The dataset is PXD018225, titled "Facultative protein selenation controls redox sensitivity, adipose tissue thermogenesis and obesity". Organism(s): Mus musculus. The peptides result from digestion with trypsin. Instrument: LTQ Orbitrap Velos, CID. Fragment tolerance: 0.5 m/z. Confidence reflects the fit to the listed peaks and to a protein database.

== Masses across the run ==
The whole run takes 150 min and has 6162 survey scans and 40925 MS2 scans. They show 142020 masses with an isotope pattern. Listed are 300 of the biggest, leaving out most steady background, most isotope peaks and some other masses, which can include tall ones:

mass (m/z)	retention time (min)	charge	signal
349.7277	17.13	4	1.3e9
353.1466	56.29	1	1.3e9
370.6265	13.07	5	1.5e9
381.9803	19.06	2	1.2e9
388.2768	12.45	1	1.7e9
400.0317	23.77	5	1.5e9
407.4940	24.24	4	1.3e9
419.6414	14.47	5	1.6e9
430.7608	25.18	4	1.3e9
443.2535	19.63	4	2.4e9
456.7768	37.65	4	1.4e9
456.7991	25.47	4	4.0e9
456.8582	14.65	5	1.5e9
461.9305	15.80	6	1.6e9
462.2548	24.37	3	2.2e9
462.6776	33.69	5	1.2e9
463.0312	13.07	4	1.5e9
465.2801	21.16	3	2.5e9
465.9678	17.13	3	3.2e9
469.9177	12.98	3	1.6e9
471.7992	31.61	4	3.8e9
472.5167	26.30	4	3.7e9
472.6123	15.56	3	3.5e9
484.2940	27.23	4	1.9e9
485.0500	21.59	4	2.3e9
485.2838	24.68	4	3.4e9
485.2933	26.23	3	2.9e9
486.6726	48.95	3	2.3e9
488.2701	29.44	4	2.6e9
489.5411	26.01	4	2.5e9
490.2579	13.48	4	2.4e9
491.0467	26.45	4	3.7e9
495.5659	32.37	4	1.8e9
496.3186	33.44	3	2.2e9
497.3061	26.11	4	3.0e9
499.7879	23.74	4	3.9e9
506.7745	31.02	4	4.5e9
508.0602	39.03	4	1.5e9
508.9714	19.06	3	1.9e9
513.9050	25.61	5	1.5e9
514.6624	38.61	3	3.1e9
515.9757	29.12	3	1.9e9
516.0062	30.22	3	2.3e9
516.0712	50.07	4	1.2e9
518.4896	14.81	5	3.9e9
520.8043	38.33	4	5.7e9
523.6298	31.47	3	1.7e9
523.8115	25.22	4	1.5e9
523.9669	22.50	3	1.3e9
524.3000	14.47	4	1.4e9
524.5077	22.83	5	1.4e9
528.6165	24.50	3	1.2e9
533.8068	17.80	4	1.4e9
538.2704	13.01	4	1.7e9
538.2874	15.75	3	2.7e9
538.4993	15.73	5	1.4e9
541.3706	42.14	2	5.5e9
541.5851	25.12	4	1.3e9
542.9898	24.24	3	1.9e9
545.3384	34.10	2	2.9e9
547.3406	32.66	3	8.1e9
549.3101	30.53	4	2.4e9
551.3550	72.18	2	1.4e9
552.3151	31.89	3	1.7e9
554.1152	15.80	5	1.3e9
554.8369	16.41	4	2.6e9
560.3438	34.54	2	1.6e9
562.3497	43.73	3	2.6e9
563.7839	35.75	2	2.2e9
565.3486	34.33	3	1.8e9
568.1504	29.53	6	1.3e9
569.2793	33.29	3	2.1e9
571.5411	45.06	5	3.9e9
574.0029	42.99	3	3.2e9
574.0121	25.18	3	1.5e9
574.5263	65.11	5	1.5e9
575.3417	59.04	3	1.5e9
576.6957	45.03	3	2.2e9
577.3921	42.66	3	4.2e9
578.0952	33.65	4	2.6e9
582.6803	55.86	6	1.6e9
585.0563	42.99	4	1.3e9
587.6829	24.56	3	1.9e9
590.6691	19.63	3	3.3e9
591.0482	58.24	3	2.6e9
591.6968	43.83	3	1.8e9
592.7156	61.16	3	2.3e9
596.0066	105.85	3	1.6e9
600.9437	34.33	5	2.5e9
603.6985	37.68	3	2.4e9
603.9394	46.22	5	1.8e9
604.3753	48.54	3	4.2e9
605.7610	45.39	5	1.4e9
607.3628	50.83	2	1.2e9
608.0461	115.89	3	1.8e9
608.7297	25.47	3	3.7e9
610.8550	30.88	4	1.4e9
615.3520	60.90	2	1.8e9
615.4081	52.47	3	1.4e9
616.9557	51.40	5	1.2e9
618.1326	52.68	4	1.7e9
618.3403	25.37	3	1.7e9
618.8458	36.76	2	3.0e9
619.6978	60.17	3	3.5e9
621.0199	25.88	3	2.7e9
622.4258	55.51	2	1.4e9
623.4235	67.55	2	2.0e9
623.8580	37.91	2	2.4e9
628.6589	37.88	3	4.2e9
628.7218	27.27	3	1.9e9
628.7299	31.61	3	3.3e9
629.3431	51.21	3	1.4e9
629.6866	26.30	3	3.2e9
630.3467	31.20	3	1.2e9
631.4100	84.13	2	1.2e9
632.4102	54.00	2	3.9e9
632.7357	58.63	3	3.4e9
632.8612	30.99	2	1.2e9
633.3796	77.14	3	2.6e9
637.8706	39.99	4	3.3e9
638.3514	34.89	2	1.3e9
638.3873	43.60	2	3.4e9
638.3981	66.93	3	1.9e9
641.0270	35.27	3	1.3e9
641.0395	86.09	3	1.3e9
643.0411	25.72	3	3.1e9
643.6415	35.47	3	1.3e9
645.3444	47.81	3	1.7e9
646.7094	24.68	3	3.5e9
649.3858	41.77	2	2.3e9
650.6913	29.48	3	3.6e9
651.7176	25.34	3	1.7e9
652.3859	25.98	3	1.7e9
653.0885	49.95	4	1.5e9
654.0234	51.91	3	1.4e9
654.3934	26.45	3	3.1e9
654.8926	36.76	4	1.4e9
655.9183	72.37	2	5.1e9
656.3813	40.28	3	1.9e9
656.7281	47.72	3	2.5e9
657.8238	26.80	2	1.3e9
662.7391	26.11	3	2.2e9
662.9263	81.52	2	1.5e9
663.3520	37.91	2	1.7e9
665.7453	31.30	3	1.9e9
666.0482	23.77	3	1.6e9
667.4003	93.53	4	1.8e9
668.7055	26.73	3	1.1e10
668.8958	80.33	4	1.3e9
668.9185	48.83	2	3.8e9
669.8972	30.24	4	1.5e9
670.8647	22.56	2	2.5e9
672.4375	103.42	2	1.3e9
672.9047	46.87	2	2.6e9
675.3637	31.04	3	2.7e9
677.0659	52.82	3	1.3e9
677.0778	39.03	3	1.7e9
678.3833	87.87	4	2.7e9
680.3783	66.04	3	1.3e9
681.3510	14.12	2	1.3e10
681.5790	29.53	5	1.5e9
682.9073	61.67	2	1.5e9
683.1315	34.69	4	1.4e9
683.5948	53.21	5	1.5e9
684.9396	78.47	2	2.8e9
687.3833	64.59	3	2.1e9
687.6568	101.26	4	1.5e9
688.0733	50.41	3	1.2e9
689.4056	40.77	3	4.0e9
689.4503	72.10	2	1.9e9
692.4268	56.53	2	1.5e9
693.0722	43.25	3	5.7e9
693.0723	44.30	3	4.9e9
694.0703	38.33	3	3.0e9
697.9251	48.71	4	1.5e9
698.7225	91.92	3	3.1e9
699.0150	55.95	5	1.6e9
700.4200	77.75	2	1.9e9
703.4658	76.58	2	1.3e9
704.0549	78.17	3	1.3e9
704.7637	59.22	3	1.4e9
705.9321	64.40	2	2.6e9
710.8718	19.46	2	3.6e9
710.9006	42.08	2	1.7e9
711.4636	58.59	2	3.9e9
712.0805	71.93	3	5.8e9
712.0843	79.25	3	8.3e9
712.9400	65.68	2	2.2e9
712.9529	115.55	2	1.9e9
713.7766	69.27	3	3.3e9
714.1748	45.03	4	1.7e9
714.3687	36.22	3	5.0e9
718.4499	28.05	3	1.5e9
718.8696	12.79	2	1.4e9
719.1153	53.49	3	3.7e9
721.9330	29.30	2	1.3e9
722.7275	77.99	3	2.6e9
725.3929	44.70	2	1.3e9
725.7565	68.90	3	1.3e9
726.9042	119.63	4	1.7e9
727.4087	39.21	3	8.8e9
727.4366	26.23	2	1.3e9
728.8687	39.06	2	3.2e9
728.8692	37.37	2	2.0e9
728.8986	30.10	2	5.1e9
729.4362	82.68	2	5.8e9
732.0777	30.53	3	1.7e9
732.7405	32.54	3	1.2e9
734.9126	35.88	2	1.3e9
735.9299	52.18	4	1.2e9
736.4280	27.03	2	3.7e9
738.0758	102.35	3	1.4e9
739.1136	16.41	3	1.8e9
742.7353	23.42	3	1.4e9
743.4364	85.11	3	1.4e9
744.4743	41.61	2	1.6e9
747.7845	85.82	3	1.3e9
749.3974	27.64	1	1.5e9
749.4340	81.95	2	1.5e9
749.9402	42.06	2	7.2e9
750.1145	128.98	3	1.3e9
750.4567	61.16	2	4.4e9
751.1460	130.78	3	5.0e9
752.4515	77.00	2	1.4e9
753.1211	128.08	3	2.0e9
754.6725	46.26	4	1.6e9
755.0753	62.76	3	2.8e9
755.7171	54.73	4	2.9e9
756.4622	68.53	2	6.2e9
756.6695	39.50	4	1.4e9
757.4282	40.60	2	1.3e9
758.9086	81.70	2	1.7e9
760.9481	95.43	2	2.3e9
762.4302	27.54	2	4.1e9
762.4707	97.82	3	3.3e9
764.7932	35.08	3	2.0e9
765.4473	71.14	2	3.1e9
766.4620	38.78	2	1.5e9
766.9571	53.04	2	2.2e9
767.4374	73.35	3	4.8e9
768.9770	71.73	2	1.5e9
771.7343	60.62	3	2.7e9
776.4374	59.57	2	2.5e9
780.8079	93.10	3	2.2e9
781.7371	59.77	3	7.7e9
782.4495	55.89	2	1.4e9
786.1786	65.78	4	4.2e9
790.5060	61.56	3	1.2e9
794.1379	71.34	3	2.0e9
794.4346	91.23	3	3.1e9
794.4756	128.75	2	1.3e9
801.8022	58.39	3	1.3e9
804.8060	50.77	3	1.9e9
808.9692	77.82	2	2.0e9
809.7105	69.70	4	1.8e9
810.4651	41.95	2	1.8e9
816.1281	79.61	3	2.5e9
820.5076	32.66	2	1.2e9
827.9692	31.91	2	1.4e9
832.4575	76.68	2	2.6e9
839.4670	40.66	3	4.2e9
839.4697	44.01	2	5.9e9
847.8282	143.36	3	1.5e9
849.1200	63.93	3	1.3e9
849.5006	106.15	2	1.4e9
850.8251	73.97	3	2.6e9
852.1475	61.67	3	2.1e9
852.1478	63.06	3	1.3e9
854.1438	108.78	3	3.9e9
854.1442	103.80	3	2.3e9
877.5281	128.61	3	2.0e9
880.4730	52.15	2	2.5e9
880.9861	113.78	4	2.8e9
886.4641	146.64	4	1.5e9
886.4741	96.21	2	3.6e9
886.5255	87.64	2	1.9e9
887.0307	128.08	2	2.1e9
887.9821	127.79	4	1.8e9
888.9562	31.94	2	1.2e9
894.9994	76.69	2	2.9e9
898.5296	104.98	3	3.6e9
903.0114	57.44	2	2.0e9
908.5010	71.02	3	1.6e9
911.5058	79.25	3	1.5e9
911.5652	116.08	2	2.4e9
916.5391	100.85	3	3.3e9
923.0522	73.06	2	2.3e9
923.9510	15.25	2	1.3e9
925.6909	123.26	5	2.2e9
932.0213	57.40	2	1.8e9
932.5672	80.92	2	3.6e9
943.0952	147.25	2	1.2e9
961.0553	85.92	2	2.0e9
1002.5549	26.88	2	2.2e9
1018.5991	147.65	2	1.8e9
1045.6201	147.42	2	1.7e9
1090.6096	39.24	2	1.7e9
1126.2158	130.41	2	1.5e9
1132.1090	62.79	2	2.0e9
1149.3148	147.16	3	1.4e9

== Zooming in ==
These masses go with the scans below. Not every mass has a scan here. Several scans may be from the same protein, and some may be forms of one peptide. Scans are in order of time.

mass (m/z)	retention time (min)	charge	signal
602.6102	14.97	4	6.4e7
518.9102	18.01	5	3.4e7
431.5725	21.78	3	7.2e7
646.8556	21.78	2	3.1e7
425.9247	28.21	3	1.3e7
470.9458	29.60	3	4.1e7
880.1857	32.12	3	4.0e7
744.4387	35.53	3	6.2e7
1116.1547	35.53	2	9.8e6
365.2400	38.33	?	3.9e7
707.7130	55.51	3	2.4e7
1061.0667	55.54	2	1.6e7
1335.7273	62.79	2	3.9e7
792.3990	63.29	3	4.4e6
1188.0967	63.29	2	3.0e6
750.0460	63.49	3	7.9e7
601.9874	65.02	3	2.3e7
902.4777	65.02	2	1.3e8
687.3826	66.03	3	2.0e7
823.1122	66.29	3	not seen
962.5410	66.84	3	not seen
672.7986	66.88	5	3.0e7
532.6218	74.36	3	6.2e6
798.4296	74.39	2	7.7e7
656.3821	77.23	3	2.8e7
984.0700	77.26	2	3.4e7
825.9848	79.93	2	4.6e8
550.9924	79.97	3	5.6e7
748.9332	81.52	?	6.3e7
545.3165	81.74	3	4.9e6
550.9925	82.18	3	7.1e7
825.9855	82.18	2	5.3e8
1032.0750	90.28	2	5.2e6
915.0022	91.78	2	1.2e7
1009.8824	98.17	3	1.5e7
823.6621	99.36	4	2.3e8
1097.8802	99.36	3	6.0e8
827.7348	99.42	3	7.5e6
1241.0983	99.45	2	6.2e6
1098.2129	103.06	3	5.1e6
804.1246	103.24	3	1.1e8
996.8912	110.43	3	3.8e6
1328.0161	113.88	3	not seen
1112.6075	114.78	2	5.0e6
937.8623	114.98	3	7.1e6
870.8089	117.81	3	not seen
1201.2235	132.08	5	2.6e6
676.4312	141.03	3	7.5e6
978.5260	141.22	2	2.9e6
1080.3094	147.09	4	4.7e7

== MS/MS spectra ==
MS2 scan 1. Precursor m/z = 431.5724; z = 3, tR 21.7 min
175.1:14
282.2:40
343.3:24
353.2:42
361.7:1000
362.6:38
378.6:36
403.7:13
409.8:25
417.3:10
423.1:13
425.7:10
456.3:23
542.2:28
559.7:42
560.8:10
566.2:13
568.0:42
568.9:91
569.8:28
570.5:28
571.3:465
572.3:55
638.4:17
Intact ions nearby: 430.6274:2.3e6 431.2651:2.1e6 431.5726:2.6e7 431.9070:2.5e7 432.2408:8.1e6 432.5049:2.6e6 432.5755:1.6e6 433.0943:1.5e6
Interpreted peaks: 175.1 [y1] | 361.7 [y4^2] | 343.3 [b1] | 456.3 [b2] | 571.3 [b3] | 559.7 [b6^2] | 542.2 [y3-17] | 572.3 [b3 isotope]
ID: (+229.16)-LIDYC(+125.05)RR (confidence 99%)
Protein: Leucine-rich PPR motif-containing protein, mitochondrial (Lrpprc, Q6PB66)

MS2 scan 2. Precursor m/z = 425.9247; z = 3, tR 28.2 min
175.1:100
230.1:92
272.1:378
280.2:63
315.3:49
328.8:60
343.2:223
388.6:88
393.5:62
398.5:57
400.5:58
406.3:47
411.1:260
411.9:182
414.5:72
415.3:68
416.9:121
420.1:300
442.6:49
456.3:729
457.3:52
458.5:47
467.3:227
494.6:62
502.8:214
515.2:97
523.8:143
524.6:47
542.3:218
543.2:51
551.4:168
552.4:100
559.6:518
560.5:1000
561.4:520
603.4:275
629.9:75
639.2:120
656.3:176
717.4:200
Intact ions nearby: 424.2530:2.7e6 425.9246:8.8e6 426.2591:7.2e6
Interpreted peaks: 175.1 [y1] | 272.1 [y2] | 280.2 [y4^2] | 467.3 [y7^2] | 343.2 [b1] | 456.3 [b2] | 603.4 [b3] | 717.4 [b4] | 502.8 [b6^2] | 551.4 [b7^2] | 656.3 [y5-17] | 315.3 [a1] | 542.3 [y4-17 or b7-18^2] | 420.1 [prec-18^3] | 457.3 [b2 isotope]
ID: (+229.16)-ILFNMRPR (confidence 99%)
Protein: Inositol 1,4,5-trisphosphate-gated calcium channel ITPR2 (Itpr2, Q9Z329)

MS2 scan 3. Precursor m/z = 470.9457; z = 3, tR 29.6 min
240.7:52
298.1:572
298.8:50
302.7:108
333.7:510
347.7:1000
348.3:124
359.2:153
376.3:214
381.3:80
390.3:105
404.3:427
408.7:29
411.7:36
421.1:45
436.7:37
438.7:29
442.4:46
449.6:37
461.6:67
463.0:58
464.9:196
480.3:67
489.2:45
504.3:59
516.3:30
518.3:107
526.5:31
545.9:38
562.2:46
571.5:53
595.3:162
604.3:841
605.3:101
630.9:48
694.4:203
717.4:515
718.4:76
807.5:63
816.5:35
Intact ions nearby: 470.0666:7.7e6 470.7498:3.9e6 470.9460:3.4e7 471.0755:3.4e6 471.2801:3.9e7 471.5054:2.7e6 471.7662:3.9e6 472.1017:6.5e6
Interpreted peaks: 376.3 [y1] | 604.3 [y2] | 302.7 [y2^2] | 717.4 [y3] | 816.5 [y4] | 408.7 [y4^2] | 480.3 [b2] | 240.7 [b2^2] | 595.3 [b3] | 298.1 [b3^2] | 694.4 [b4] | 347.7 [b4^2] | 807.5 [b5] | 404.3 [b5^2] | 518.3 [b6^2] | 359.2 [y1-17 or y3^2] | 464.9 [prec-18^3] | 605.3 [y2 isotope] | 718.4 [y3 isotope]
ID: (+229.16)-IHDVLC(+125.05)K(+229.16) (confidence 99%)
Protein: Leucine-rich PPR motif-containing protein, mitochondrial (Lrpprc, Q6PB66)

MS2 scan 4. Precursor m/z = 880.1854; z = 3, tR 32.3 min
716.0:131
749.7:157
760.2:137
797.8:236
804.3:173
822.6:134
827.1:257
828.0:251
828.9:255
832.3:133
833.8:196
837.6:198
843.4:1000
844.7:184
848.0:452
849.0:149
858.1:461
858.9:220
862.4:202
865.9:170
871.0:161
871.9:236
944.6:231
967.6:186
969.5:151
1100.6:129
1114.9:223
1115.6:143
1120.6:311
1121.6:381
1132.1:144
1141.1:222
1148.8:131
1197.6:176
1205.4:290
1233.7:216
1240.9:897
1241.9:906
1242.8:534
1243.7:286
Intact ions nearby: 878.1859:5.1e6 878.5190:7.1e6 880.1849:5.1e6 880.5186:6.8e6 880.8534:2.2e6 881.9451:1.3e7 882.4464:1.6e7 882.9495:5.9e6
Interpreted peaks: -
ID: no reliable match

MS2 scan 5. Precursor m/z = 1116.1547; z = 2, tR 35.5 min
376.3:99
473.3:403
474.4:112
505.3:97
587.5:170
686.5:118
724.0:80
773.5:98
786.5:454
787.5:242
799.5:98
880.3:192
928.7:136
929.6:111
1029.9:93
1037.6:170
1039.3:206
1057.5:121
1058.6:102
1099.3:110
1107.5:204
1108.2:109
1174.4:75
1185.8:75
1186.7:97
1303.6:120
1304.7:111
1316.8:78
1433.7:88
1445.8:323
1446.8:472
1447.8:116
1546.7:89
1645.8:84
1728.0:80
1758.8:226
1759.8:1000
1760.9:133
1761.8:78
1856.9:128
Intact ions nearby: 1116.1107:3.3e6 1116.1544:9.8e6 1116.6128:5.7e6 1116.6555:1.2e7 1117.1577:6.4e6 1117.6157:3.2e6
Interpreted peaks: 376.3 [y1] | 505.3 [y2] | 786.5 [y5] | 1303.6 [y9] | 773.5 [y11^2] | 587.5 [b1] | 686.5 [b2] | 799.5 [b3] | 1057.5 [b5] | 1185.8 [b6] | 1316.8 [b7] | 1445.8 [b8] | 928.7 [b4 or b12^2] | 1107.5 [prec-18^2] | 787.5 [y5 isotope] | 1058.6 [b5 isotope] | 1304.7 [y9 isotope]
ID: (+229.16)-K(+229.16)VIEEQMEPALEK(+229.16) (confidence 99%)
Protein: Leucine-rich PPR motif-containing protein, mitochondrial (Lrpprc, Q6PB66)

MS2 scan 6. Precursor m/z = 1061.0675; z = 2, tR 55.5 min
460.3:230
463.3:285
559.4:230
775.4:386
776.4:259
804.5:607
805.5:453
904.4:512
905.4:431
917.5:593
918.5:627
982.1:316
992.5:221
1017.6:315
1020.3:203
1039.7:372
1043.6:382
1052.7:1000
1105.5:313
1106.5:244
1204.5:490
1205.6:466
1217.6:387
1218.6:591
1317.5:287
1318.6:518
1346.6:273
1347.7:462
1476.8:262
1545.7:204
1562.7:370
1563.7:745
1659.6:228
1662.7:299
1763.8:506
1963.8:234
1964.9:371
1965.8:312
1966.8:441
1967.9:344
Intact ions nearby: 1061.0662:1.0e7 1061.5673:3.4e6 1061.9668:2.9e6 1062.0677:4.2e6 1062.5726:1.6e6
Interpreted peaks: 463.3 [y2] | 804.5 [y4] | 917.5 [y5] | 1217.6 [y8] | 1346.6 [y9] | 1562.7 [y11] | 460.3 [b2] | 559.4 [b3] | 775.4 [b5] | 904.4 [b6] | 1105.5 [b8] | 1204.5 [b9] | 1317.5 [b10] | 1545.7 [b11] | 1106.5 [b8 isotope] | 1205.6 [b9 isotope]
ID: (+229.16)-ETVSEESNVLC(+125.05)LSK(+229.16) (confidence 99%)
Protein: Elongation factor 2 (Eef2, P58252)

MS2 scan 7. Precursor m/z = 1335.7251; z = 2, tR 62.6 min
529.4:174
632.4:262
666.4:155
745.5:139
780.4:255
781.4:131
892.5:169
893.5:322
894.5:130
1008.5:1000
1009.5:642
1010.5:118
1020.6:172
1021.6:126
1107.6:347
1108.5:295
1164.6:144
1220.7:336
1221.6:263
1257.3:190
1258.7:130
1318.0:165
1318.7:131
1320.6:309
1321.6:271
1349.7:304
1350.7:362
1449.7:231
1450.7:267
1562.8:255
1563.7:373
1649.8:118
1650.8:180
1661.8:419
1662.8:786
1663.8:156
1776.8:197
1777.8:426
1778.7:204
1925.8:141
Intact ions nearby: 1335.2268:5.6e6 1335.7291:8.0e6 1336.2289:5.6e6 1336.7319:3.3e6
Interpreted peaks: 632.4 [y4] | 745.5 [y5] | 892.5 [y6] | 1020.6 [y7] | 1320.6 [y10] | 1449.7 [y11] | 1562.8 [y12] | 1661.8 [y13] | 1776.8 [y14] | 529.4 [b3] | 666.4 [b4] | 780.4 [b5] | 893.5 [b6] | 1008.5 [b7] | 1107.6 [b8] | 1220.7 [b9] | 1349.7 [b10] | 1649.8 [b13] | 1777.8 [b14] | 781.4 [b5 isotope] | 894.5 [b6 isotope] | 1009.5 [b7 isotope] | 1021.6 [y7 isotope] | 1108.5 [b8 isotope] | 1221.6 [b9 isotope] | 1321.6 [y10 isotope] | 1778.7 [b14 isotope]
ID: (+229.16)-LGEHNIDVLEGNEQFINAAK(+229.16) via the M+1 peak (confidence 90%)
Protein: Trypsin (P00761, Sus scrofa), a common contaminant

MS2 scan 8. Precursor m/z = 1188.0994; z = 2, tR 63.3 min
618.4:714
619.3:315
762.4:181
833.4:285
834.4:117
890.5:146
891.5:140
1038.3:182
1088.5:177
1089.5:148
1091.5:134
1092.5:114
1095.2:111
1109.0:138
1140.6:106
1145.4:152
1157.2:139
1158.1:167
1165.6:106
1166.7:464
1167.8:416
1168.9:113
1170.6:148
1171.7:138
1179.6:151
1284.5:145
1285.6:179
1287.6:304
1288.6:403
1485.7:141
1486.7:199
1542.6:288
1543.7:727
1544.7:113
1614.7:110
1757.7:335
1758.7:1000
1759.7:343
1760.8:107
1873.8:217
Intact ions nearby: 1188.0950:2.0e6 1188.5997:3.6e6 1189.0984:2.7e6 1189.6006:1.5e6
Interpreted peaks: 762.4 [y6] | 1091.5 [y8] | 1287.6 [y10] | 1485.7 [y12] | 1542.6 [y13] | 1757.7 [y15] | 618.4 [b4] | 833.4 [b6] | 890.5 [b7] | 1088.5 [b9] | 1284.5 [b11] | 619.3 [b4 isotope] | 834.4 [b6 isotope] | 1089.5 [b9 isotope] | 1092.5 [y8 isotope]
ID: (+229.16)-SSVDSQGPTPVC(+125.05)TPTFLER (confidence 90%)
Protein: MKI67 FHA domain-interacting nucleolar phosphoprotein (Nifk, Q91VE6)

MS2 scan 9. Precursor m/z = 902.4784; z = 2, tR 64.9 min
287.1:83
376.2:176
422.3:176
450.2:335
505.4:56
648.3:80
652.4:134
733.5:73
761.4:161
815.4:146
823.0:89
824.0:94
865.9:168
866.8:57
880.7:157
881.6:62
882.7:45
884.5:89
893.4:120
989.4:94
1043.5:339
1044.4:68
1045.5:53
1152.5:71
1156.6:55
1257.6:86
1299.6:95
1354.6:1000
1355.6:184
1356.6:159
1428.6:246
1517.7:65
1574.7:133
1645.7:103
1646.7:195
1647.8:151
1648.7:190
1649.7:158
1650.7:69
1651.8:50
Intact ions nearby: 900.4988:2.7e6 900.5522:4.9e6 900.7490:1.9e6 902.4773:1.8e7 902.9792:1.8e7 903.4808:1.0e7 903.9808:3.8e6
Interpreted peaks: 376.2 [y1] | 505.4 [y2] | 652.4 [y3] | 815.4 [y4] | 1043.5 [y5] | 1156.6 [y6] | 1257.6 [y7] | 1354.6 [y8] | 1517.7 [y9] | 287.1 [b1] | 450.2 [b2] | 648.3 [b4] | 761.4 [b5] | 989.4 [b6] | 1152.5 [b7] | 1299.6 [b8] | 1428.6 [b9] | 422.3 [a2] | 733.5 [a5] | 893.4 [prec-18^2] | 1044.4 [y5 isotope] | 1355.6 [y8 isotope]
ID: (+229.16)-GYPTIC(+125.05)YFEK(+229.16) (confidence 99%)
Protein: Protein disulfide-isomerase A5 (Pdia5, Q921X9)

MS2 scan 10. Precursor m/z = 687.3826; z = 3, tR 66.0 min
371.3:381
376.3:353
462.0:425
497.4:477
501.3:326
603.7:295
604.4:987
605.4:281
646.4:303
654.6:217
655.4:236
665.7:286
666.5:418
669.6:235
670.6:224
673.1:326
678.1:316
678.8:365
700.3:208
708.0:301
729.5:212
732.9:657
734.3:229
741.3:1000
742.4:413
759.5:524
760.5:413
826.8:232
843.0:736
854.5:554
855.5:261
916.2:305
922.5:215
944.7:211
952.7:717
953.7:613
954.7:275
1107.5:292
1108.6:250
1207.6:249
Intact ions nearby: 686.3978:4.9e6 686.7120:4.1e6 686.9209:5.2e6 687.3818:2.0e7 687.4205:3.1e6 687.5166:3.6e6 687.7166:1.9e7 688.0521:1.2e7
Interpreted peaks: 376.3 [y1] | 604.4 [y2] | 741.3 [y3] | 854.5 [y4] | 708.0 [y9^2] | 646.4 [b4] | 759.5 [b5] | 922.5 [b6] | 462.0 [b6^2] | 497.4 [b7^2] | 1107.5 [b8] | 603.7 [b9^2] | 843.0 [b12^2] | 605.4 [y2 isotope] | 742.4 [y3 isotope] | 855.5 [y4 isotope] | 1108.6 [b8 isotope]
ID: (+229.16)-TSLDLYANVIHC(+125.05)K(+229.16) (confidence 99%)
Protein: Isocitrate dehydrogenase [NAD] subunit gamma 1, mitochondrial (Idh3g, P70404)

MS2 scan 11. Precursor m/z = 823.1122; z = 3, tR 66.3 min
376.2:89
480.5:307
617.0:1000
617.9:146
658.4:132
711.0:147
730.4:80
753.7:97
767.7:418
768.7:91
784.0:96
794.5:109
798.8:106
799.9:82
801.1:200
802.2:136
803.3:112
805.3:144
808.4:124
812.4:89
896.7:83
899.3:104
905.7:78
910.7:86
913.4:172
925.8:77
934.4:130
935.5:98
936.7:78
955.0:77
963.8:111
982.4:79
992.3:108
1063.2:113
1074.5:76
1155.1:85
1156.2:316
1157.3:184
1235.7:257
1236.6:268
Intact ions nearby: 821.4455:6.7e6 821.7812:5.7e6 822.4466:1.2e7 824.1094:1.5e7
Interpreted peaks: 376.2 [y1] | 1235.7 [y8] | 753.7 [y11^2] | 910.7 [y14^2] | 1074.5 [b8] | 617.0 [b10^2] | 794.5 [y12-18^2]
ID: (+229.16)-DSESITVLGTDRVEQMTK(+229.16) (confidence 55%)
Protein: Trafficking protein, kinesin binding 2 (Trak2, G3UZH5), if the peptide is right

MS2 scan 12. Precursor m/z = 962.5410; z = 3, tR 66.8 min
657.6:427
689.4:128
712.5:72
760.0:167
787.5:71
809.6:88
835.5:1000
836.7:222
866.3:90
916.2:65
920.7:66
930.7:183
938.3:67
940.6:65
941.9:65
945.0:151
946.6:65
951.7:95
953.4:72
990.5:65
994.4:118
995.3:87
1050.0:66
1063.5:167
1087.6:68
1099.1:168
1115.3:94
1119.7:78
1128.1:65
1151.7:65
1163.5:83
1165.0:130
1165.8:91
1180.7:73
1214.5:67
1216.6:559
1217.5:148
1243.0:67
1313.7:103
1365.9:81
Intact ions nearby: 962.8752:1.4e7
Interpreted peaks: 689.4 [y4] | 990.5 [y7] | 1119.7 [y8] | 1216.6 [y9] | 1087.6 [y16^2] | 1151.7 [y17^2] | 712.5 [b4] | 1313.7 [b7] | 657.6 [b7^2] | 835.5 [b11^2] | 1099.1 [b16^2] | 1163.5 [b17^2] | 1217.5 [y9 isotope]
ID: (+229.16)-LLQQMLK(+229.16)PGSDPEEGDEALK(+229.16) (confidence 90%)
Protein: Inositol 1,4,5-trisphosphate-gated calcium channel ITPR2 (Itpr2, Q9Z329)

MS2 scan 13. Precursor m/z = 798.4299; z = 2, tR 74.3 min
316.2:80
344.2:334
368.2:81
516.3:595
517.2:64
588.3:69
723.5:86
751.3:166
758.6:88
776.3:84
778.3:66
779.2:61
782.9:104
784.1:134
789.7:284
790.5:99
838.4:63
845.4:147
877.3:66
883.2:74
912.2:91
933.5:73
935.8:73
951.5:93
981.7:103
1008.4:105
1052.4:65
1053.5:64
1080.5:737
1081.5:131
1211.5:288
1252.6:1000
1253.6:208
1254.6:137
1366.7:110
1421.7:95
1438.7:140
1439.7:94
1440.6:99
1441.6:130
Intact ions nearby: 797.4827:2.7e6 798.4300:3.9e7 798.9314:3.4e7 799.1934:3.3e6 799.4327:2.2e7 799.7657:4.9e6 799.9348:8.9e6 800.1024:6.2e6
Interpreted peaks: 516.3 [y4] | 845.4 [y7] | 1008.4 [y8] | 1252.6 [y10] | 344.2 [b1] | 588.3 [b3] | 751.3 [b4] | 838.4 [b5] | 951.5 [b6] | 1080.5 [b7] | 1211.5 [b8] | 1421.7 [b10] | 368.2 [y3-17] | 933.5 [b6-18] | 316.2 [a1] | 723.5 [a4] | 1052.4 [a7] | 789.7 [prec-18^2] | 517.2 [y4 isotope] | 1081.5 [b7 isotope] | 1253.6 [y10 isotope]
ID: (+229.16)-NPFYSLEMPIR (confidence 99%)
Protein: Trafficking protein particle complex subunit 4 (Trappc4, Q9ES56)

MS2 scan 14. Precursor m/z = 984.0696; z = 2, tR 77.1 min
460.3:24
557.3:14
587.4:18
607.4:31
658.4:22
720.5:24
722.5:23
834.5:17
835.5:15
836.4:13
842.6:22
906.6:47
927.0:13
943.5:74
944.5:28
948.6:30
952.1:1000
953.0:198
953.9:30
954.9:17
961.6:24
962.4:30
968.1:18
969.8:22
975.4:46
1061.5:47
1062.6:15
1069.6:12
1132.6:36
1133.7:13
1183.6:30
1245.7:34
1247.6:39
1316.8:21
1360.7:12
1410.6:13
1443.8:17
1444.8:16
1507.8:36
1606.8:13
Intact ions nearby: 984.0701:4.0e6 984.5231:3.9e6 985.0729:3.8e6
Interpreted peaks: 722.5 [y4] | 906.6 [y6] | 1247.6 [y9] | 1507.8 [y11] | 460.3 [b2] | 607.4 [b3] | 720.5 [b4] | 834.5 [b5] | 948.6 [b6] | 1061.5 [b7] | 1132.6 [b8] | 1245.7 [b9] | 1316.8 [b10] | 1062.6 [b7 isotope]
ID: (+229.16)-MVFINNIALAQM(+15.99)K(+229.16) (confidence 99%)
Protein: Leucine-rich PPR motif-containing protein, mitochondrial (Lrpprc, Q6PB66)

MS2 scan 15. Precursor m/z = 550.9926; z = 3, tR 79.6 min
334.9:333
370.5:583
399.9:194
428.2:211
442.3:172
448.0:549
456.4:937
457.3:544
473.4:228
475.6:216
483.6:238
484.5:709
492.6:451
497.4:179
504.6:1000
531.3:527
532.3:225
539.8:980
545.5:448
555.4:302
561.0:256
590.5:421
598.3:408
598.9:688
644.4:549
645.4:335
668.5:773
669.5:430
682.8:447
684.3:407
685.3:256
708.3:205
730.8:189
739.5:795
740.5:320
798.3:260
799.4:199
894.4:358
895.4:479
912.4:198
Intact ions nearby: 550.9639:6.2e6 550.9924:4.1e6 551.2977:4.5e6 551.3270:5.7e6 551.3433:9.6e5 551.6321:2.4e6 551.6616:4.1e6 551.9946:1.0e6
Interpreted peaks: 456.4 [y4] | 684.3 [y5] | 798.3 [y6] | 399.9 [y6^2] | 912.4 [y7] | 492.6 [y8^2] | 442.3 [b2] | 555.4 [b3] | 668.5 [b4] | 739.5 [b5] | 484.5 [b7^2] | 598.3 [b8^2] | 682.8 [b10^2] | 669.5 [b4 isotope] | 740.5 [b5 isotope]
ID: (+229.16)-LVILANNC(+125.05)PALR (confidence 99%)
Protein: Large ribosomal subunit protein eL30 (Rpl30, P62889)

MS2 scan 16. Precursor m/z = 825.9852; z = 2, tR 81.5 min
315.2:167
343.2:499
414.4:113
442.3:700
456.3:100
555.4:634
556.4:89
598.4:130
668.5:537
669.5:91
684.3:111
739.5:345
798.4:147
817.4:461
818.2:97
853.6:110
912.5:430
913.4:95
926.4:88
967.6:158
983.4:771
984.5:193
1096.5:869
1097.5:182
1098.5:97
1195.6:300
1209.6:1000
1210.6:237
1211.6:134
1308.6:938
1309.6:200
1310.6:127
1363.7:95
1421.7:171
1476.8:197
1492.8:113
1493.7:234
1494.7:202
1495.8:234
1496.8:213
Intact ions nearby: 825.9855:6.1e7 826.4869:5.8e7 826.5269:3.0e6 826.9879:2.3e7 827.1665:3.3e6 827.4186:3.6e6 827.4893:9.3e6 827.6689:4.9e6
Same neutral mass as scan 15, in a different charge state, but 2 min later. The peaks in common include scan 15's b2, b3, b4, b5, y4, y5, y6 and y7.
Interpreted peaks: 456.3 [y4] | 684.3 [y5] | 798.4 [y6] | 912.5 [y7] | 983.4 [y8] | 1096.5 [y9] | 1209.6 [y10] | 1308.6 [y11] | 343.2 [b1] | 442.3 [b2] | 555.4 [b3] | 668.5 [b4] | 739.5 [b5] | 853.6 [b6] | 967.6 [b7] | 1195.6 [b8] | 1363.7 [b10] | 1476.8 [b11] | 315.2 [a1] | 414.4 [a2] | 817.4 [prec-18^2] | 556.4 [b3 isotope] | 669.5 [b4 isotope] | 913.4 [y7 isotope] | 984.5 [y8 isotope] | 1097.5 [y9 isotope] | 1210.6 [y10 isotope] | 1309.6 [y11 isotope]
ID: (+229.16)-LVILANNC(+125.05)PALR (confidence 99%)
Protein: Large ribosomal subunit protein eL30 (Rpl30, P62889)

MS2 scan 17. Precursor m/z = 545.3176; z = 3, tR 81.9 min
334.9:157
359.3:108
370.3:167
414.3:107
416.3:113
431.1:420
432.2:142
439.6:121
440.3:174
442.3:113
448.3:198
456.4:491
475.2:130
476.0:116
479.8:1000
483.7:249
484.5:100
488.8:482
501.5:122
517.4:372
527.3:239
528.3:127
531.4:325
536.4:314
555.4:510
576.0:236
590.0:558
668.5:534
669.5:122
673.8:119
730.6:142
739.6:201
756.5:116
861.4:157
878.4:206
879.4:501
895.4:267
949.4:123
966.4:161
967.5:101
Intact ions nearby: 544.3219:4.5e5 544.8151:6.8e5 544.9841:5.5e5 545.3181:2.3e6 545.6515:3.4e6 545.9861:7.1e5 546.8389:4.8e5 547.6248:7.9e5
Interpreted peaks: 359.3 [y3] | 456.4 [y4] | 895.4 [y7] | 448.3 [y7^2] | 966.4 [y8] | 483.7 [y8^2] | 442.3 [b2] | 555.4 [b3] | 668.5 [b4] | 739.6 [b5] | 590.0 [b8^2] | 673.8 [b10^2] | 730.6 [b11^2] | 878.4 [y7-17] | 949.4 [y8-17] | 414.3 [a2] | 669.5 [b4 isotope] | 967.5 [y8 isotope]
ID: (+229.16)-LVILANN(-17.03)C(+125.05)PALR (confidence 35%) / (+229.16)-LVILAN(-17.03)NC(+125.05)PALR (confidence 35%)
These differ only in where the modification sits.
Protein: Large ribosomal subunit protein eL30 (Rpl30, P62889), if the peptide is right

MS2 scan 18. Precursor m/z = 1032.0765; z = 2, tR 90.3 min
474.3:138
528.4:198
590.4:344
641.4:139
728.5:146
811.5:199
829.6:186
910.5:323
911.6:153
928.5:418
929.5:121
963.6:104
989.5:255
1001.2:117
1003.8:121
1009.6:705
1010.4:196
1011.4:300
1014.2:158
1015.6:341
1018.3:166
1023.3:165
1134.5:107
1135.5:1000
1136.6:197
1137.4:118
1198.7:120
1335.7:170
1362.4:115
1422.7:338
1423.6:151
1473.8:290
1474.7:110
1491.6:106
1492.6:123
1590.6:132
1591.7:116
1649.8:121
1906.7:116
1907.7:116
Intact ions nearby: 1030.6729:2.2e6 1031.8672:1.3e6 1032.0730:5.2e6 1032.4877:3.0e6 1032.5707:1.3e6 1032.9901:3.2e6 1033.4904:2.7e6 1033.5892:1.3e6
Interpreted peaks: 590.4 [y5] | 1135.5 [y10] | 1335.7 [y12] | 1422.7 [y13] | 1649.8 [y15] | 528.4 [b3] | 641.4 [b4] | 728.5 [b5] | 829.6 [b6] | 928.5 [b7] | 1473.8 [b12] | 811.5 [b6-18] | 910.5 [b7-18] | 1023.3 [prec-18^2] | 929.5 [b7 isotope] | 1136.6 [y10 isotope] | 1423.6 [y13 isotope] | 1474.7 [b12 isotope]
ID: (+229.16)-AINLSTVPFSVDLQSSR (confidence 90%)
Protein: Guanine nucleotide exchange factor subunit RIC1 (Ric1, Q69ZJ7)

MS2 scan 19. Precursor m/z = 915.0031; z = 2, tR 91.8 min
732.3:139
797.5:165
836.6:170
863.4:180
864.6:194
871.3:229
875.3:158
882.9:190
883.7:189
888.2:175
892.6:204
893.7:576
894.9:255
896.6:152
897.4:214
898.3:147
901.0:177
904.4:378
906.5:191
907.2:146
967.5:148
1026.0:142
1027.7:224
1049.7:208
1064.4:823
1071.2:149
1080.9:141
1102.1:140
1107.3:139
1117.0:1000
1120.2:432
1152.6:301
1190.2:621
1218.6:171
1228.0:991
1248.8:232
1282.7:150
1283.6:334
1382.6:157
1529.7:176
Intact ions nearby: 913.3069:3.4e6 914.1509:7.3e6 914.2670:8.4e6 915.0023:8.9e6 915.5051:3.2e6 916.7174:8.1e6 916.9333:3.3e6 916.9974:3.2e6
Interpreted peaks: 1282.7 [y9] | 732.3 [b5] | 863.4 [b6]
ID: (+229.16)-AFVGQMMTMLNK(+229.16) (confidence 70%)
Protein: Protein MON2 homolog (Mon2, Q80TL7), if the peptide is right

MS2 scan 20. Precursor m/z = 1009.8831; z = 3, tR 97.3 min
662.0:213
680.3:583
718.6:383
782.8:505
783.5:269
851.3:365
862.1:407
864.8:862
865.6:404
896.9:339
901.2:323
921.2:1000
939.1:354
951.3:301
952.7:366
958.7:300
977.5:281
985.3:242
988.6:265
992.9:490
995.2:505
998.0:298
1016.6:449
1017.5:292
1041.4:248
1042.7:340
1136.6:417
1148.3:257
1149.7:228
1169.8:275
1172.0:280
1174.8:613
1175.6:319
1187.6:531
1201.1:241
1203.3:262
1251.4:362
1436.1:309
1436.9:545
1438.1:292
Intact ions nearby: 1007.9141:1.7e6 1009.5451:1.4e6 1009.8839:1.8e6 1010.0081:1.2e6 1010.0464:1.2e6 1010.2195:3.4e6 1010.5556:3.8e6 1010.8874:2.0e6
Interpreted peaks: 1016.6 [y9] | 1187.6 [y11] | 1174.8 [y19^2] | 680.3 [b4] | 662.0 [b8^2] | 718.6 [b9^2] | 864.8 [b11^2] | 921.2 [b12^2] | 958.7 [y17-18^2] | 998.0 [b14-17^2 or b14-18^2] | 1017.5 [y9 isotope]
ID: (+229.16)-YTADGK(+229.16)EVLEYLGNPANYPVSIR (confidence 90%)
Protein: Trafficking protein particle complex subunit 4 (Trappc4, Q9ES56)

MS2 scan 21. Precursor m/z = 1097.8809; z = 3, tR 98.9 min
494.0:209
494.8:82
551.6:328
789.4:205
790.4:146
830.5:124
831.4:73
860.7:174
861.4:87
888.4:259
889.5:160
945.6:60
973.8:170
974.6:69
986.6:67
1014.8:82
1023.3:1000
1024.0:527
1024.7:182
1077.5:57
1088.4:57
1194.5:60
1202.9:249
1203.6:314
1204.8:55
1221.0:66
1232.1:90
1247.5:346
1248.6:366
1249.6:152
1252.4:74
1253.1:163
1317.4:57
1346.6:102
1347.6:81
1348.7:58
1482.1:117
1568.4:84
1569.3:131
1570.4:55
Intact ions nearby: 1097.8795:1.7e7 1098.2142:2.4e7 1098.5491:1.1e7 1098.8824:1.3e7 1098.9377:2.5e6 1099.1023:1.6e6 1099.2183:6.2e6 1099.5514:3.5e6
Interpreted peaks: 830.5 [y8] | 986.6 [y9] | 494.0 [y9^2] | 551.6 [y10^2] | 860.7 [y15^2] | 973.8 [y17^2] | 1023.3 [y18^2] | 1202.9 [y21^2] | 1252.4 [y22^2] | 789.4 [b5] | 888.4 [b6] | 1247.5 [b9] | 1346.6 [b10] | 1232.1 [b19^2] | 831.4 [y8 isotope] | 889.5 [b6 isotope] | 1347.6 [b10 isotope]
ID: (+229.16)-TSNQEVPFDVPELWFGDDRPSLSPSSR (confidence 90%)
Protein: Leucine-rich PPR motif-containing protein, mitochondrial (Lrpprc, Q6PB66)

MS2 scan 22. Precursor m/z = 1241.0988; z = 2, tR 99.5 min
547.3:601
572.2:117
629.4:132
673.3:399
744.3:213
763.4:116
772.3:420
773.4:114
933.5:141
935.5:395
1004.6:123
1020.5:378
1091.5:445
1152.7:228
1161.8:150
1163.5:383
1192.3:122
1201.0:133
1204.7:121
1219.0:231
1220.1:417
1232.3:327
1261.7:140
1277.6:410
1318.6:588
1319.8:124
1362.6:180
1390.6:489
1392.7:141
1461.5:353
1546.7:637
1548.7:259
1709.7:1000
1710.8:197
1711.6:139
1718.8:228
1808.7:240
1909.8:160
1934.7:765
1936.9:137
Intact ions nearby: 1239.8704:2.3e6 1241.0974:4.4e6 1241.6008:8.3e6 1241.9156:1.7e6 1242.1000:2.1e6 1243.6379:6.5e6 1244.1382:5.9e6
Interpreted peaks: 547.3 [y4] | 763.4 [y6] | 933.5 [y8] | 1020.5 [y9] | 1091.5 [y10] | 1204.7 [y11] | 1261.7 [y12] | 1318.6 [y13] | 1546.7 [y14] | 1709.7 [y15] | 1808.7 [y16] | 1909.8 [y17] | 572.2 [b2] | 673.3 [b3] | 772.3 [b4] | 935.5 [b5] | 1163.5 [b6] | 1277.6 [b8] | 1390.6 [b9] | 1461.5 [b10] | 1548.7 [b11] | 1718.8 [b13] | 744.3 [a4] | 1362.6 [a9] | 1232.3 [prec-18^2] | 773.4 [b4 isotope] | 1319.8 [y13 isotope] | 1710.8 [y15 isotope]
ID: (+229.16)-NC(+125.05)TVYC(+125.05)GGIASGLTDQLMR (confidence 99%)
Protein: Nucleolysin TIAR (Tial1, P70318)

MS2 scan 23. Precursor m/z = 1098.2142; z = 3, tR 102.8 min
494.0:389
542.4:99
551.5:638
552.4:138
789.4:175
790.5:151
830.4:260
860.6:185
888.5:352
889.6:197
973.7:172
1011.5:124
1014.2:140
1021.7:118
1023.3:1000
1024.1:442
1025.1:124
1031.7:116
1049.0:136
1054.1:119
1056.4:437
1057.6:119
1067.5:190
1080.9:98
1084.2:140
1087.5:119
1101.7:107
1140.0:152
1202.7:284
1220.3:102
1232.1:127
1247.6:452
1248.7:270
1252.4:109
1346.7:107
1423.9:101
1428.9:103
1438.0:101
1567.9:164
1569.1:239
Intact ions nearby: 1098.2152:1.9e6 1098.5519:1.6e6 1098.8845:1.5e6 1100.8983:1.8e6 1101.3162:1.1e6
Interpreted peaks: 830.4 [y8] | 494.0 [y9^2] | 1101.7 [y10] | 551.5 [y10^2] | 860.6 [y15^2] | 973.7 [y17^2] | 1023.3 [y18^2] | 1080.9 [y19^2] | 1202.7 [y21^2] | 1252.4 [y22^2] | 1438.0 [y25^2] | 789.4 [b5] | 888.5 [b6] | 1247.6 [b9] | 1346.7 [b10] | 1423.9 [b23^2] | 1014.2 [y18-18^2] | 1428.9 [y25-18^2] | 889.6 [b6 isotope] | 1248.7 [b9 isotope]
ID: (+229.16)-TSNQEVPFDVPELWFGDDRPSLSPSSR via the M+1 peak (confidence 90%)
Protein: Leucine-rich PPR motif-containing protein, mitochondrial (Lrpprc, Q6PB66)

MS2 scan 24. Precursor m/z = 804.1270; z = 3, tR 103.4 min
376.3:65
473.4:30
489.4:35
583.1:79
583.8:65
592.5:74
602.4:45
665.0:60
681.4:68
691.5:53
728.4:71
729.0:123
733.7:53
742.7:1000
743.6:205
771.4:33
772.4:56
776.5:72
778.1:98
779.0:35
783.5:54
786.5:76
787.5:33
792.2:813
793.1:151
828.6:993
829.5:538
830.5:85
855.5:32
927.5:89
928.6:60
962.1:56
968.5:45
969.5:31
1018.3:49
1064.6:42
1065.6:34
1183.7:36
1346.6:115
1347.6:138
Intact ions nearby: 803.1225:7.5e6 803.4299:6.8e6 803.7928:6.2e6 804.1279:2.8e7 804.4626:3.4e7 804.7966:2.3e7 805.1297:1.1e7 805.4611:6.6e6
Interpreted peaks: 376.3 [y1] | 489.4 [y2] | 602.4 [y3] | 828.6 [y5] | 927.5 [y6] | 855.5 [b5] | 968.5 [b6] | 1183.7 [b8] | 592.5 [b8^2] | 1346.6 [b9] | 742.7 [b10^2] | 792.2 [b11^2] | 1018.3 [b15^2] | 829.5 [y5 isotope] | 928.6 [y6 isotope] | 969.5 [b6 isotope]
ID: (+229.16)-GIC(+125.05)NLLNTYHVPELIK(+229.16) (confidence 99%)
Protein: Leucine-rich PPR motif-containing protein, mitochondrial (Lrpprc, Q6PB66)

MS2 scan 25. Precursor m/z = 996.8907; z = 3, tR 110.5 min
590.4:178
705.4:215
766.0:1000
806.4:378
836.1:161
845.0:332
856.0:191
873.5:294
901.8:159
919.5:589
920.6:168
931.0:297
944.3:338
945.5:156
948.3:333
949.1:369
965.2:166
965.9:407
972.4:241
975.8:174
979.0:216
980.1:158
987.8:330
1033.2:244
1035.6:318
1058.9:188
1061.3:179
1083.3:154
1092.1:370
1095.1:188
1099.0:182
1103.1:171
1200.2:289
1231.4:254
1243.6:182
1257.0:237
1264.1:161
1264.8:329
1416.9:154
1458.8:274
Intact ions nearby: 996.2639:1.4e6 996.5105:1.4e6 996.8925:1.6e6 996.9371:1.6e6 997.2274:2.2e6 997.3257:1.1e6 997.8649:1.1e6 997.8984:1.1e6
Interpreted peaks: 590.4 [y3] | 705.4 [y4] | 806.4 [y5] | 919.5 [y6] | 1243.6 [y9] | 1458.8 [y12] | 766.0 [b8^2] | 845.0 [b10^2] | 873.5 [b11^2] | 979.0 [b13^2] | 1035.6 [b14^2] | 1092.1 [b15^2] | 1200.2 [b17^2] | 1257.0 [b18^2] | 1083.3 [b15-18^2] | 836.1 [y14^2 or b10-18^2] | 920.6 [y6 isotope]
ID: (+229.16)-K(+229.16)IWC(+125.05)FGPDGTGPNILTDITK(+229.16) (confidence 99%)
Protein: Elongation factor 2 (Eef2, P58252)

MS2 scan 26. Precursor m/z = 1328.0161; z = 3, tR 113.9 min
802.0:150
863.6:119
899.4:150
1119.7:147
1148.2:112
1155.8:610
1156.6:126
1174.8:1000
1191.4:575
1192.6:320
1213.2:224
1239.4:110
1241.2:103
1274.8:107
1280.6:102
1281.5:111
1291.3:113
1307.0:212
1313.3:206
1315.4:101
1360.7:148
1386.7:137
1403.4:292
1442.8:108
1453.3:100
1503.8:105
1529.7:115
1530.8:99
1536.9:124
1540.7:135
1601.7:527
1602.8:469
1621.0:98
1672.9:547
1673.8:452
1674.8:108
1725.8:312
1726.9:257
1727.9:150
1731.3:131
Interpreted peaks: 1442.8 [y13] | 1529.7 [y14] | 1725.8 [y16] | 863.6 [y16^2] | 1155.8 [y22^2] | 1191.4 [y23^2] | 1621.0 [y32^2] | 1601.7 [b15] | 1672.9 [b16] | 1530.8 [y14 isotope] | 1602.8 [b15 isotope] | 1673.8 [b16 isotope] | 1726.9 [y16 isotope]
ID: (+229.16)-LASPSGSTSSGLEVVAPEVTSAPVSGPGILDDSATIC(+125.05)R (confidence 60%)
Protein: Transcription intermediary factor 1-beta (Trim28, Q62318), if the peptide is right

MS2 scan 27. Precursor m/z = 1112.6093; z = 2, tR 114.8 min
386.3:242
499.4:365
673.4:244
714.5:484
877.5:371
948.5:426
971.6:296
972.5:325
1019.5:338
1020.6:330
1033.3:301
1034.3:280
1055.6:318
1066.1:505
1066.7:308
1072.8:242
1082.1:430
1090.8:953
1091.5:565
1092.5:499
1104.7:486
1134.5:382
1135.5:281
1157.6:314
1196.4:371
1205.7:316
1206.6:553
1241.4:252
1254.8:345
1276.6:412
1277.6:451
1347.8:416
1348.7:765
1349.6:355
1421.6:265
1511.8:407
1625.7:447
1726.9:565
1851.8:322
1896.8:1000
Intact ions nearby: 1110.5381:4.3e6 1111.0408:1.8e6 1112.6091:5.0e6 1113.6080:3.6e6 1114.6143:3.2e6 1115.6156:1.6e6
Interpreted peaks: 971.6 [y8] | 1134.5 [y9] | 1205.7 [y10] | 1276.6 [y11] | 1347.8 [y12] | 386.3 [b2] | 499.4 [b3] | 714.5 [b5] | 877.5 [b6] | 948.5 [b7] | 1019.5 [b8] | 1090.8 [b9] | 1072.8 [b9-18] | 1135.5 [y9 isotope]
ID: (+229.16)-VGLTNYAAAYC(+125.05)TGLLLAR (confidence 90%)
Protein: Large ribosomal subunit protein uL18 (Rpl5, P47962)

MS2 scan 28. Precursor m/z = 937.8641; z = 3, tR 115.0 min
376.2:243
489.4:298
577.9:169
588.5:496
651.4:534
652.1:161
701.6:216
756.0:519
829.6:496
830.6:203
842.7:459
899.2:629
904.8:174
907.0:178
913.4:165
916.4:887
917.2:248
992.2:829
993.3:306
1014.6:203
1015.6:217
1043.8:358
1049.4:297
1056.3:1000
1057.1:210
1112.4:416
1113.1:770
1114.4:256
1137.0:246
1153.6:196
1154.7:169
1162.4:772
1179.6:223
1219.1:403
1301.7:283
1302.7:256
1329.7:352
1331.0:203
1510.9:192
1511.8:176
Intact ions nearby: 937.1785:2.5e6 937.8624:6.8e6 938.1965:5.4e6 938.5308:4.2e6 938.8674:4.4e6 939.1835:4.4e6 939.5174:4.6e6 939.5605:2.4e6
Interpreted peaks: 376.2 [y1] | 489.4 [y2] | 588.5 [y3] | 701.6 [y4] | 829.6 [y5] | 1015.6 [y7] | 1510.9 [y11] | 756.0 [y11^2] | 577.9 [b6^2] | 1301.7 [b7] | 651.4 [b7^2] | 842.7 [b10^2] | 899.2 [b11^2] | 992.2 [b13^2] | 1056.3 [b14^2] | 1162.4 [b16^2] | 1219.1 [b17^2] | 830.6 [y5 isotope] | 1302.7 [b7 isotope] | 1511.8 [y11 isotope]
ID: (+229.16)-K(+229.16)FMMGTFPGC(+125.05)LADQIVLK(+229.16) (confidence 99%)
Protein: Small ribosomal subunit protein uS3m (Mrps24, Q9CQV5)

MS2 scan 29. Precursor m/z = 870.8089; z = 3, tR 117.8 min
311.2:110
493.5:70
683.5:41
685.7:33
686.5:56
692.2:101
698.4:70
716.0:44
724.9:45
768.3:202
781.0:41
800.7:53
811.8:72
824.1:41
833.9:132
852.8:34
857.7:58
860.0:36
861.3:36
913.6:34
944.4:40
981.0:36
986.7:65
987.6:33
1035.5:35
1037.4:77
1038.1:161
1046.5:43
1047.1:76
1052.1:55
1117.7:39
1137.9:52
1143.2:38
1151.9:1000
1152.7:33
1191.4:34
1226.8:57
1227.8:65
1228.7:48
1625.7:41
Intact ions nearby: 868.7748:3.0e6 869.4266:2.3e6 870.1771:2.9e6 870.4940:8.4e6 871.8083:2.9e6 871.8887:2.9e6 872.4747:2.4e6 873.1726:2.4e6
Interpreted peaks: 857.7 [y5] | 493.5 [y6^2] | 833.9 [y12^2] | 986.7 [y15^2] | 1052.1 [y16^2] | 1117.7 [y17^2] | 944.4 [b6] | 1625.7 [b12] | 311.2 [b3-18^2]
ID: (+229.16)-FMMGTFPGC(+125.05)LADQIVLK(+229.16)R (confidence 90%)
Protein: Small ribosomal subunit protein uS3m (Mrps24, Q9CQV5)

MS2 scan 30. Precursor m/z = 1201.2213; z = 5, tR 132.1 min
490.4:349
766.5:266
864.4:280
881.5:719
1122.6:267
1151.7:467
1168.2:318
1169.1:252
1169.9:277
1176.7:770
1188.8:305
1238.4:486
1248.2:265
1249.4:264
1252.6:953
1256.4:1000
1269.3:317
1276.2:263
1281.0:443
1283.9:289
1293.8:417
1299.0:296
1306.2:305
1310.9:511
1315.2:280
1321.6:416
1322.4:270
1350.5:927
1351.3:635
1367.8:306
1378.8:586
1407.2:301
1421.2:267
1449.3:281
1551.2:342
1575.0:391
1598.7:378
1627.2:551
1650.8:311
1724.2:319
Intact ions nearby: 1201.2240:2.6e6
Interpreted peaks: -
ID: unknown

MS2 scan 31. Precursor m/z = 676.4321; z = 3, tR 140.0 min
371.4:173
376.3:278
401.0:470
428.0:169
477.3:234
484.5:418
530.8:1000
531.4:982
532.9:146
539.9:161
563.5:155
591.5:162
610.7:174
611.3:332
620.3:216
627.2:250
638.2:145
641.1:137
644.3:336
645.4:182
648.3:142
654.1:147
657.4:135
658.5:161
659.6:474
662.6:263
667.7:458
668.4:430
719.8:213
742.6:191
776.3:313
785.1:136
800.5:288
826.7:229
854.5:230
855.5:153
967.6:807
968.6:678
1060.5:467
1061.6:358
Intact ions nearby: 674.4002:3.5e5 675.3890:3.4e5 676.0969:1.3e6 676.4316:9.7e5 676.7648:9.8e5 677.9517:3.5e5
Interpreted peaks: 376.3 [y1] | 477.3 [y2] | 800.5 [y5] | 401.0 [y5^2] | 1060.5 [y7] | 530.8 [y7^2] | 371.4 [b5^2] | 854.5 [b6] | 967.6 [b7] | 484.5 [b7^2] | 532.9 [b8^2] | 776.3 [b12^2] | 826.7 [b13^2] | 654.1 [b10-18^2] | 644.3 [y9^2 or b4] | 855.5 [b6 isotope] | 1061.6 [y7 isotope]
ID: (+229.16)-FPVAPLIPYPLITK(+229.16) (confidence 90%)
Protein: RNA-binding protein 25 (Rbm25, B2RY56)

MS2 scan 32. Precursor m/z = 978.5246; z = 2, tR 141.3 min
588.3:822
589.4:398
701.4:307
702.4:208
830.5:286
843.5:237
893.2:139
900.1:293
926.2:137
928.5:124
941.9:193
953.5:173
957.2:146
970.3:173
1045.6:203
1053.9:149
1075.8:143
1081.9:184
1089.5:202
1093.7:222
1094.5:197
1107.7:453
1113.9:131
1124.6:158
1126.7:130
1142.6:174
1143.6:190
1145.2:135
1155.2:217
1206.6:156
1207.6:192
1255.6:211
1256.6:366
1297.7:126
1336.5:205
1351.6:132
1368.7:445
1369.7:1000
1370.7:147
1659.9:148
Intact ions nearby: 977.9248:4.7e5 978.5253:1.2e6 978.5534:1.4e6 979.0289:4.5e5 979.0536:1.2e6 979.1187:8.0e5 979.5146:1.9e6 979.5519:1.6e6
Interpreted peaks: 830.5 [y5] | 1155.2 [y8] | 1126.7 [b8]
ID: (+229.16)-M(+15.99)IVDPVEPHGEMK(+229.16) (confidence 90%)
Protein: Transcription intermediary factor 1-beta (Trim28, Q62318)

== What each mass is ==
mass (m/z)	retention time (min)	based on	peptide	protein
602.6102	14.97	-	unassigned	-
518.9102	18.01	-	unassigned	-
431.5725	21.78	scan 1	(+229.16)-LIDYC(+125.05)RR	Lrpprc
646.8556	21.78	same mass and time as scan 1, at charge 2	(+229.16)-LIDYC(+125.05)RR	Lrpprc
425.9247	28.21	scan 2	(+229.16)-ILFNMRPR	Itpr2
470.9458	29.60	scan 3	(+229.16)-IHDVLC(+125.05)K(+229.16)	Lrpprc
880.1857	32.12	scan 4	unassigned	-
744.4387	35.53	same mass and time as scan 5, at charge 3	(+229.16)-K(+229.16)VIEEQMEPALEK(+229.16)	Lrpprc
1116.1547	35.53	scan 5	(+229.16)-K(+229.16)VIEEQMEPALEK(+229.16)	Lrpprc
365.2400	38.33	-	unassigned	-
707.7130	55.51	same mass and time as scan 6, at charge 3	(+229.16)-ETVSEESNVLC(+125.05)LSK(+229.16)	Eef2
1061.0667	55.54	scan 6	(+229.16)-ETVSEESNVLC(+125.05)LSK(+229.16)	Eef2
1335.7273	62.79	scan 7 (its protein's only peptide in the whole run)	(+229.16)-LGEHNIDVLEGNEQFINAAK(+229.16) via the M+1 peak	Trypsin (P00761) of Sus scrofa, a contaminant (rests on one peptide)
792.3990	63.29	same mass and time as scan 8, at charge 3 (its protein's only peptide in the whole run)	(+229.16)-SSVDSQGPTPVC(+125.05)TPTFLER	Nifk (rests on one peptide)
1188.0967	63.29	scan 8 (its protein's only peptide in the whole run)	(+229.16)-SSVDSQGPTPVC(+125.05)TPTFLER	Nifk (rests on one peptide)
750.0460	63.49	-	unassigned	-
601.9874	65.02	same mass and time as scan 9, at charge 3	(+229.16)-GYPTIC(+125.05)YFEK(+229.16)	Pdia5
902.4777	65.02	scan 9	(+229.16)-GYPTIC(+125.05)YFEK(+229.16)	Pdia5
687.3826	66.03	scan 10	(+229.16)-TSLDLYANVIHC(+125.05)K(+229.16)	Idh3g
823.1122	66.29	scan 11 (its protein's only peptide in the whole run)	(+229.16)-DSESITVLGTDRVEQMTK(+229.16) (uncertain)	Trak2, if the peptide is right (rests on one peptide)
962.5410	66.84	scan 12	(+229.16)-LLQQMLK(+229.16)PGSDPEEGDEALK(+229.16)	Itpr2
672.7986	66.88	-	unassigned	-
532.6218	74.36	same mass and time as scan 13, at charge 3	(+229.16)-NPFYSLEMPIR	Trappc4
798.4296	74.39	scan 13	(+229.16)-NPFYSLEMPIR	Trappc4
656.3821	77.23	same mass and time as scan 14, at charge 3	(+229.16)-MVFINNIALAQM(+15.99)K(+229.16)	Lrpprc
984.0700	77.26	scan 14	(+229.16)-MVFINNIALAQM(+15.99)K(+229.16)	Lrpprc
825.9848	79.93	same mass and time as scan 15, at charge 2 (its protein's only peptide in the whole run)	(+229.16)-LVILANNC(+125.05)PALR	Rpl30 (rests on one peptide)
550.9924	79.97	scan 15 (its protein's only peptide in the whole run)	(+229.16)-LVILANNC(+125.05)PALR	Rpl30 (rests on one peptide)
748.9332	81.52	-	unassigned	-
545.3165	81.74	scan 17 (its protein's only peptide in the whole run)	(+229.16)-LVILANN(-17.03)C(+125.05)PALR (only a guess)	Rpl30, if the peptide is right (rests on one peptide)
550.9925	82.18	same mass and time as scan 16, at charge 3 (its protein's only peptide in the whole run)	(+229.16)-LVILANNC(+125.05)PALR	Rpl30 (rests on one peptide)
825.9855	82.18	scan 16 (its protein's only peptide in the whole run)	(+229.16)-LVILANNC(+125.05)PALR	Rpl30 (rests on one peptide)
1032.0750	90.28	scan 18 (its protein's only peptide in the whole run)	(+229.16)-AINLSTVPFSVDLQSSR	Ric1 (rests on one peptide)
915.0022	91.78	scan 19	(+229.16)-AFVGQMMTMLNK(+229.16) (uncertain)	Mon2, if the peptide is right
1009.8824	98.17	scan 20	(+229.16)-YTADGK(+229.16)EVLEYLGNPANYPVSIR	Trappc4
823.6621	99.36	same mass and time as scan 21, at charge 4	(+229.16)-TSNQEVPFDVPELWFGDDRPSLSPSSR	Lrpprc
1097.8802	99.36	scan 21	(+229.16)-TSNQEVPFDVPELWFGDDRPSLSPSSR	Lrpprc
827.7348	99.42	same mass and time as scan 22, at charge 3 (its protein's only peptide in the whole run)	(+229.16)-NC(+125.05)TVYC(+125.05)GGIASGLTDQLMR	Tial1 (rests on one peptide)
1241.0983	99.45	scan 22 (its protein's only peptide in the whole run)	(+229.16)-NC(+125.05)TVYC(+125.05)GGIASGLTDQLMR	Tial1 (rests on one peptide)
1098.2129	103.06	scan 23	(+229.16)-TSNQEVPFDVPELWFGDDRPSLSPSSR via the M+1 peak	Lrpprc
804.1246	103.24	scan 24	(+229.16)-GIC(+125.05)NLLNTYHVPELIK(+229.16)	Lrpprc
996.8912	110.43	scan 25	(+229.16)-K(+229.16)IWC(+125.05)FGPDGTGPNILTDITK(+229.16)	Eef2
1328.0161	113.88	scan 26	(+229.16)-LASPSGSTSSGLEVVAPEVTSAPVSGPGILDDSATIC(+125.05)R (uncertain)	Trim28, if the peptide is right
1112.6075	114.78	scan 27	(+229.16)-VGLTNYAAAYC(+125.05)TGLLLAR	Rpl5
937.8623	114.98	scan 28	(+229.16)-K(+229.16)FMMGTFPGC(+125.05)LADQIVLK(+229.16)	Mrps24
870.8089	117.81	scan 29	(+229.16)-FMMGTFPGC(+125.05)LADQIVLK(+229.16)R	Mrps24
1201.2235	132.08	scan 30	unassigned	-
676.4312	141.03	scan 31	(+229.16)-FPVAPLIPYPLITK(+229.16)	Rbm25
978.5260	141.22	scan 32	(+229.16)-M(+15.99)IVDPVEPHGEMK(+229.16)	Trim28
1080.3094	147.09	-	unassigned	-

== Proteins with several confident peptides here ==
- Scans 1, 3, 5, 14, 21, 23 and 24: 6 peptides of Leucine-rich PPR motif-containing protein, mitochondrial (Lrpprc, Q6PB66). These scans cover residues 389-395, 624-639, 857-863, 1001-1027, 1175-1187 and 1222-1234 of its 1392 residues.
- Scans 2 and 12: 2 peptides of Inositol 1,4,5-trisphosphate-gated calcium channel ITPR2 (Itpr2, Q9Z329). These scans cover residues 2064-2071 and 2121-2140 of its 2701 residues.
- Scans 6 and 25: 2 peptides of Elongation factor 2 (Eef2, P58252). These scans cover residues 581-594 and 648-667 of its 858 residues.
- Scans 13 and 20: 2 peptides of Trafficking protein particle complex subunit 4 (Trappc4, Q9ES56). These scans cover residues 75-97 and 184-194 of its 219 residues.
- Scans 28 and 29: 2 peptides of Small ribosomal subunit protein uS3m (Mrps24, Q9CQV5). These scans cover residues 94-112 of its 167 residues.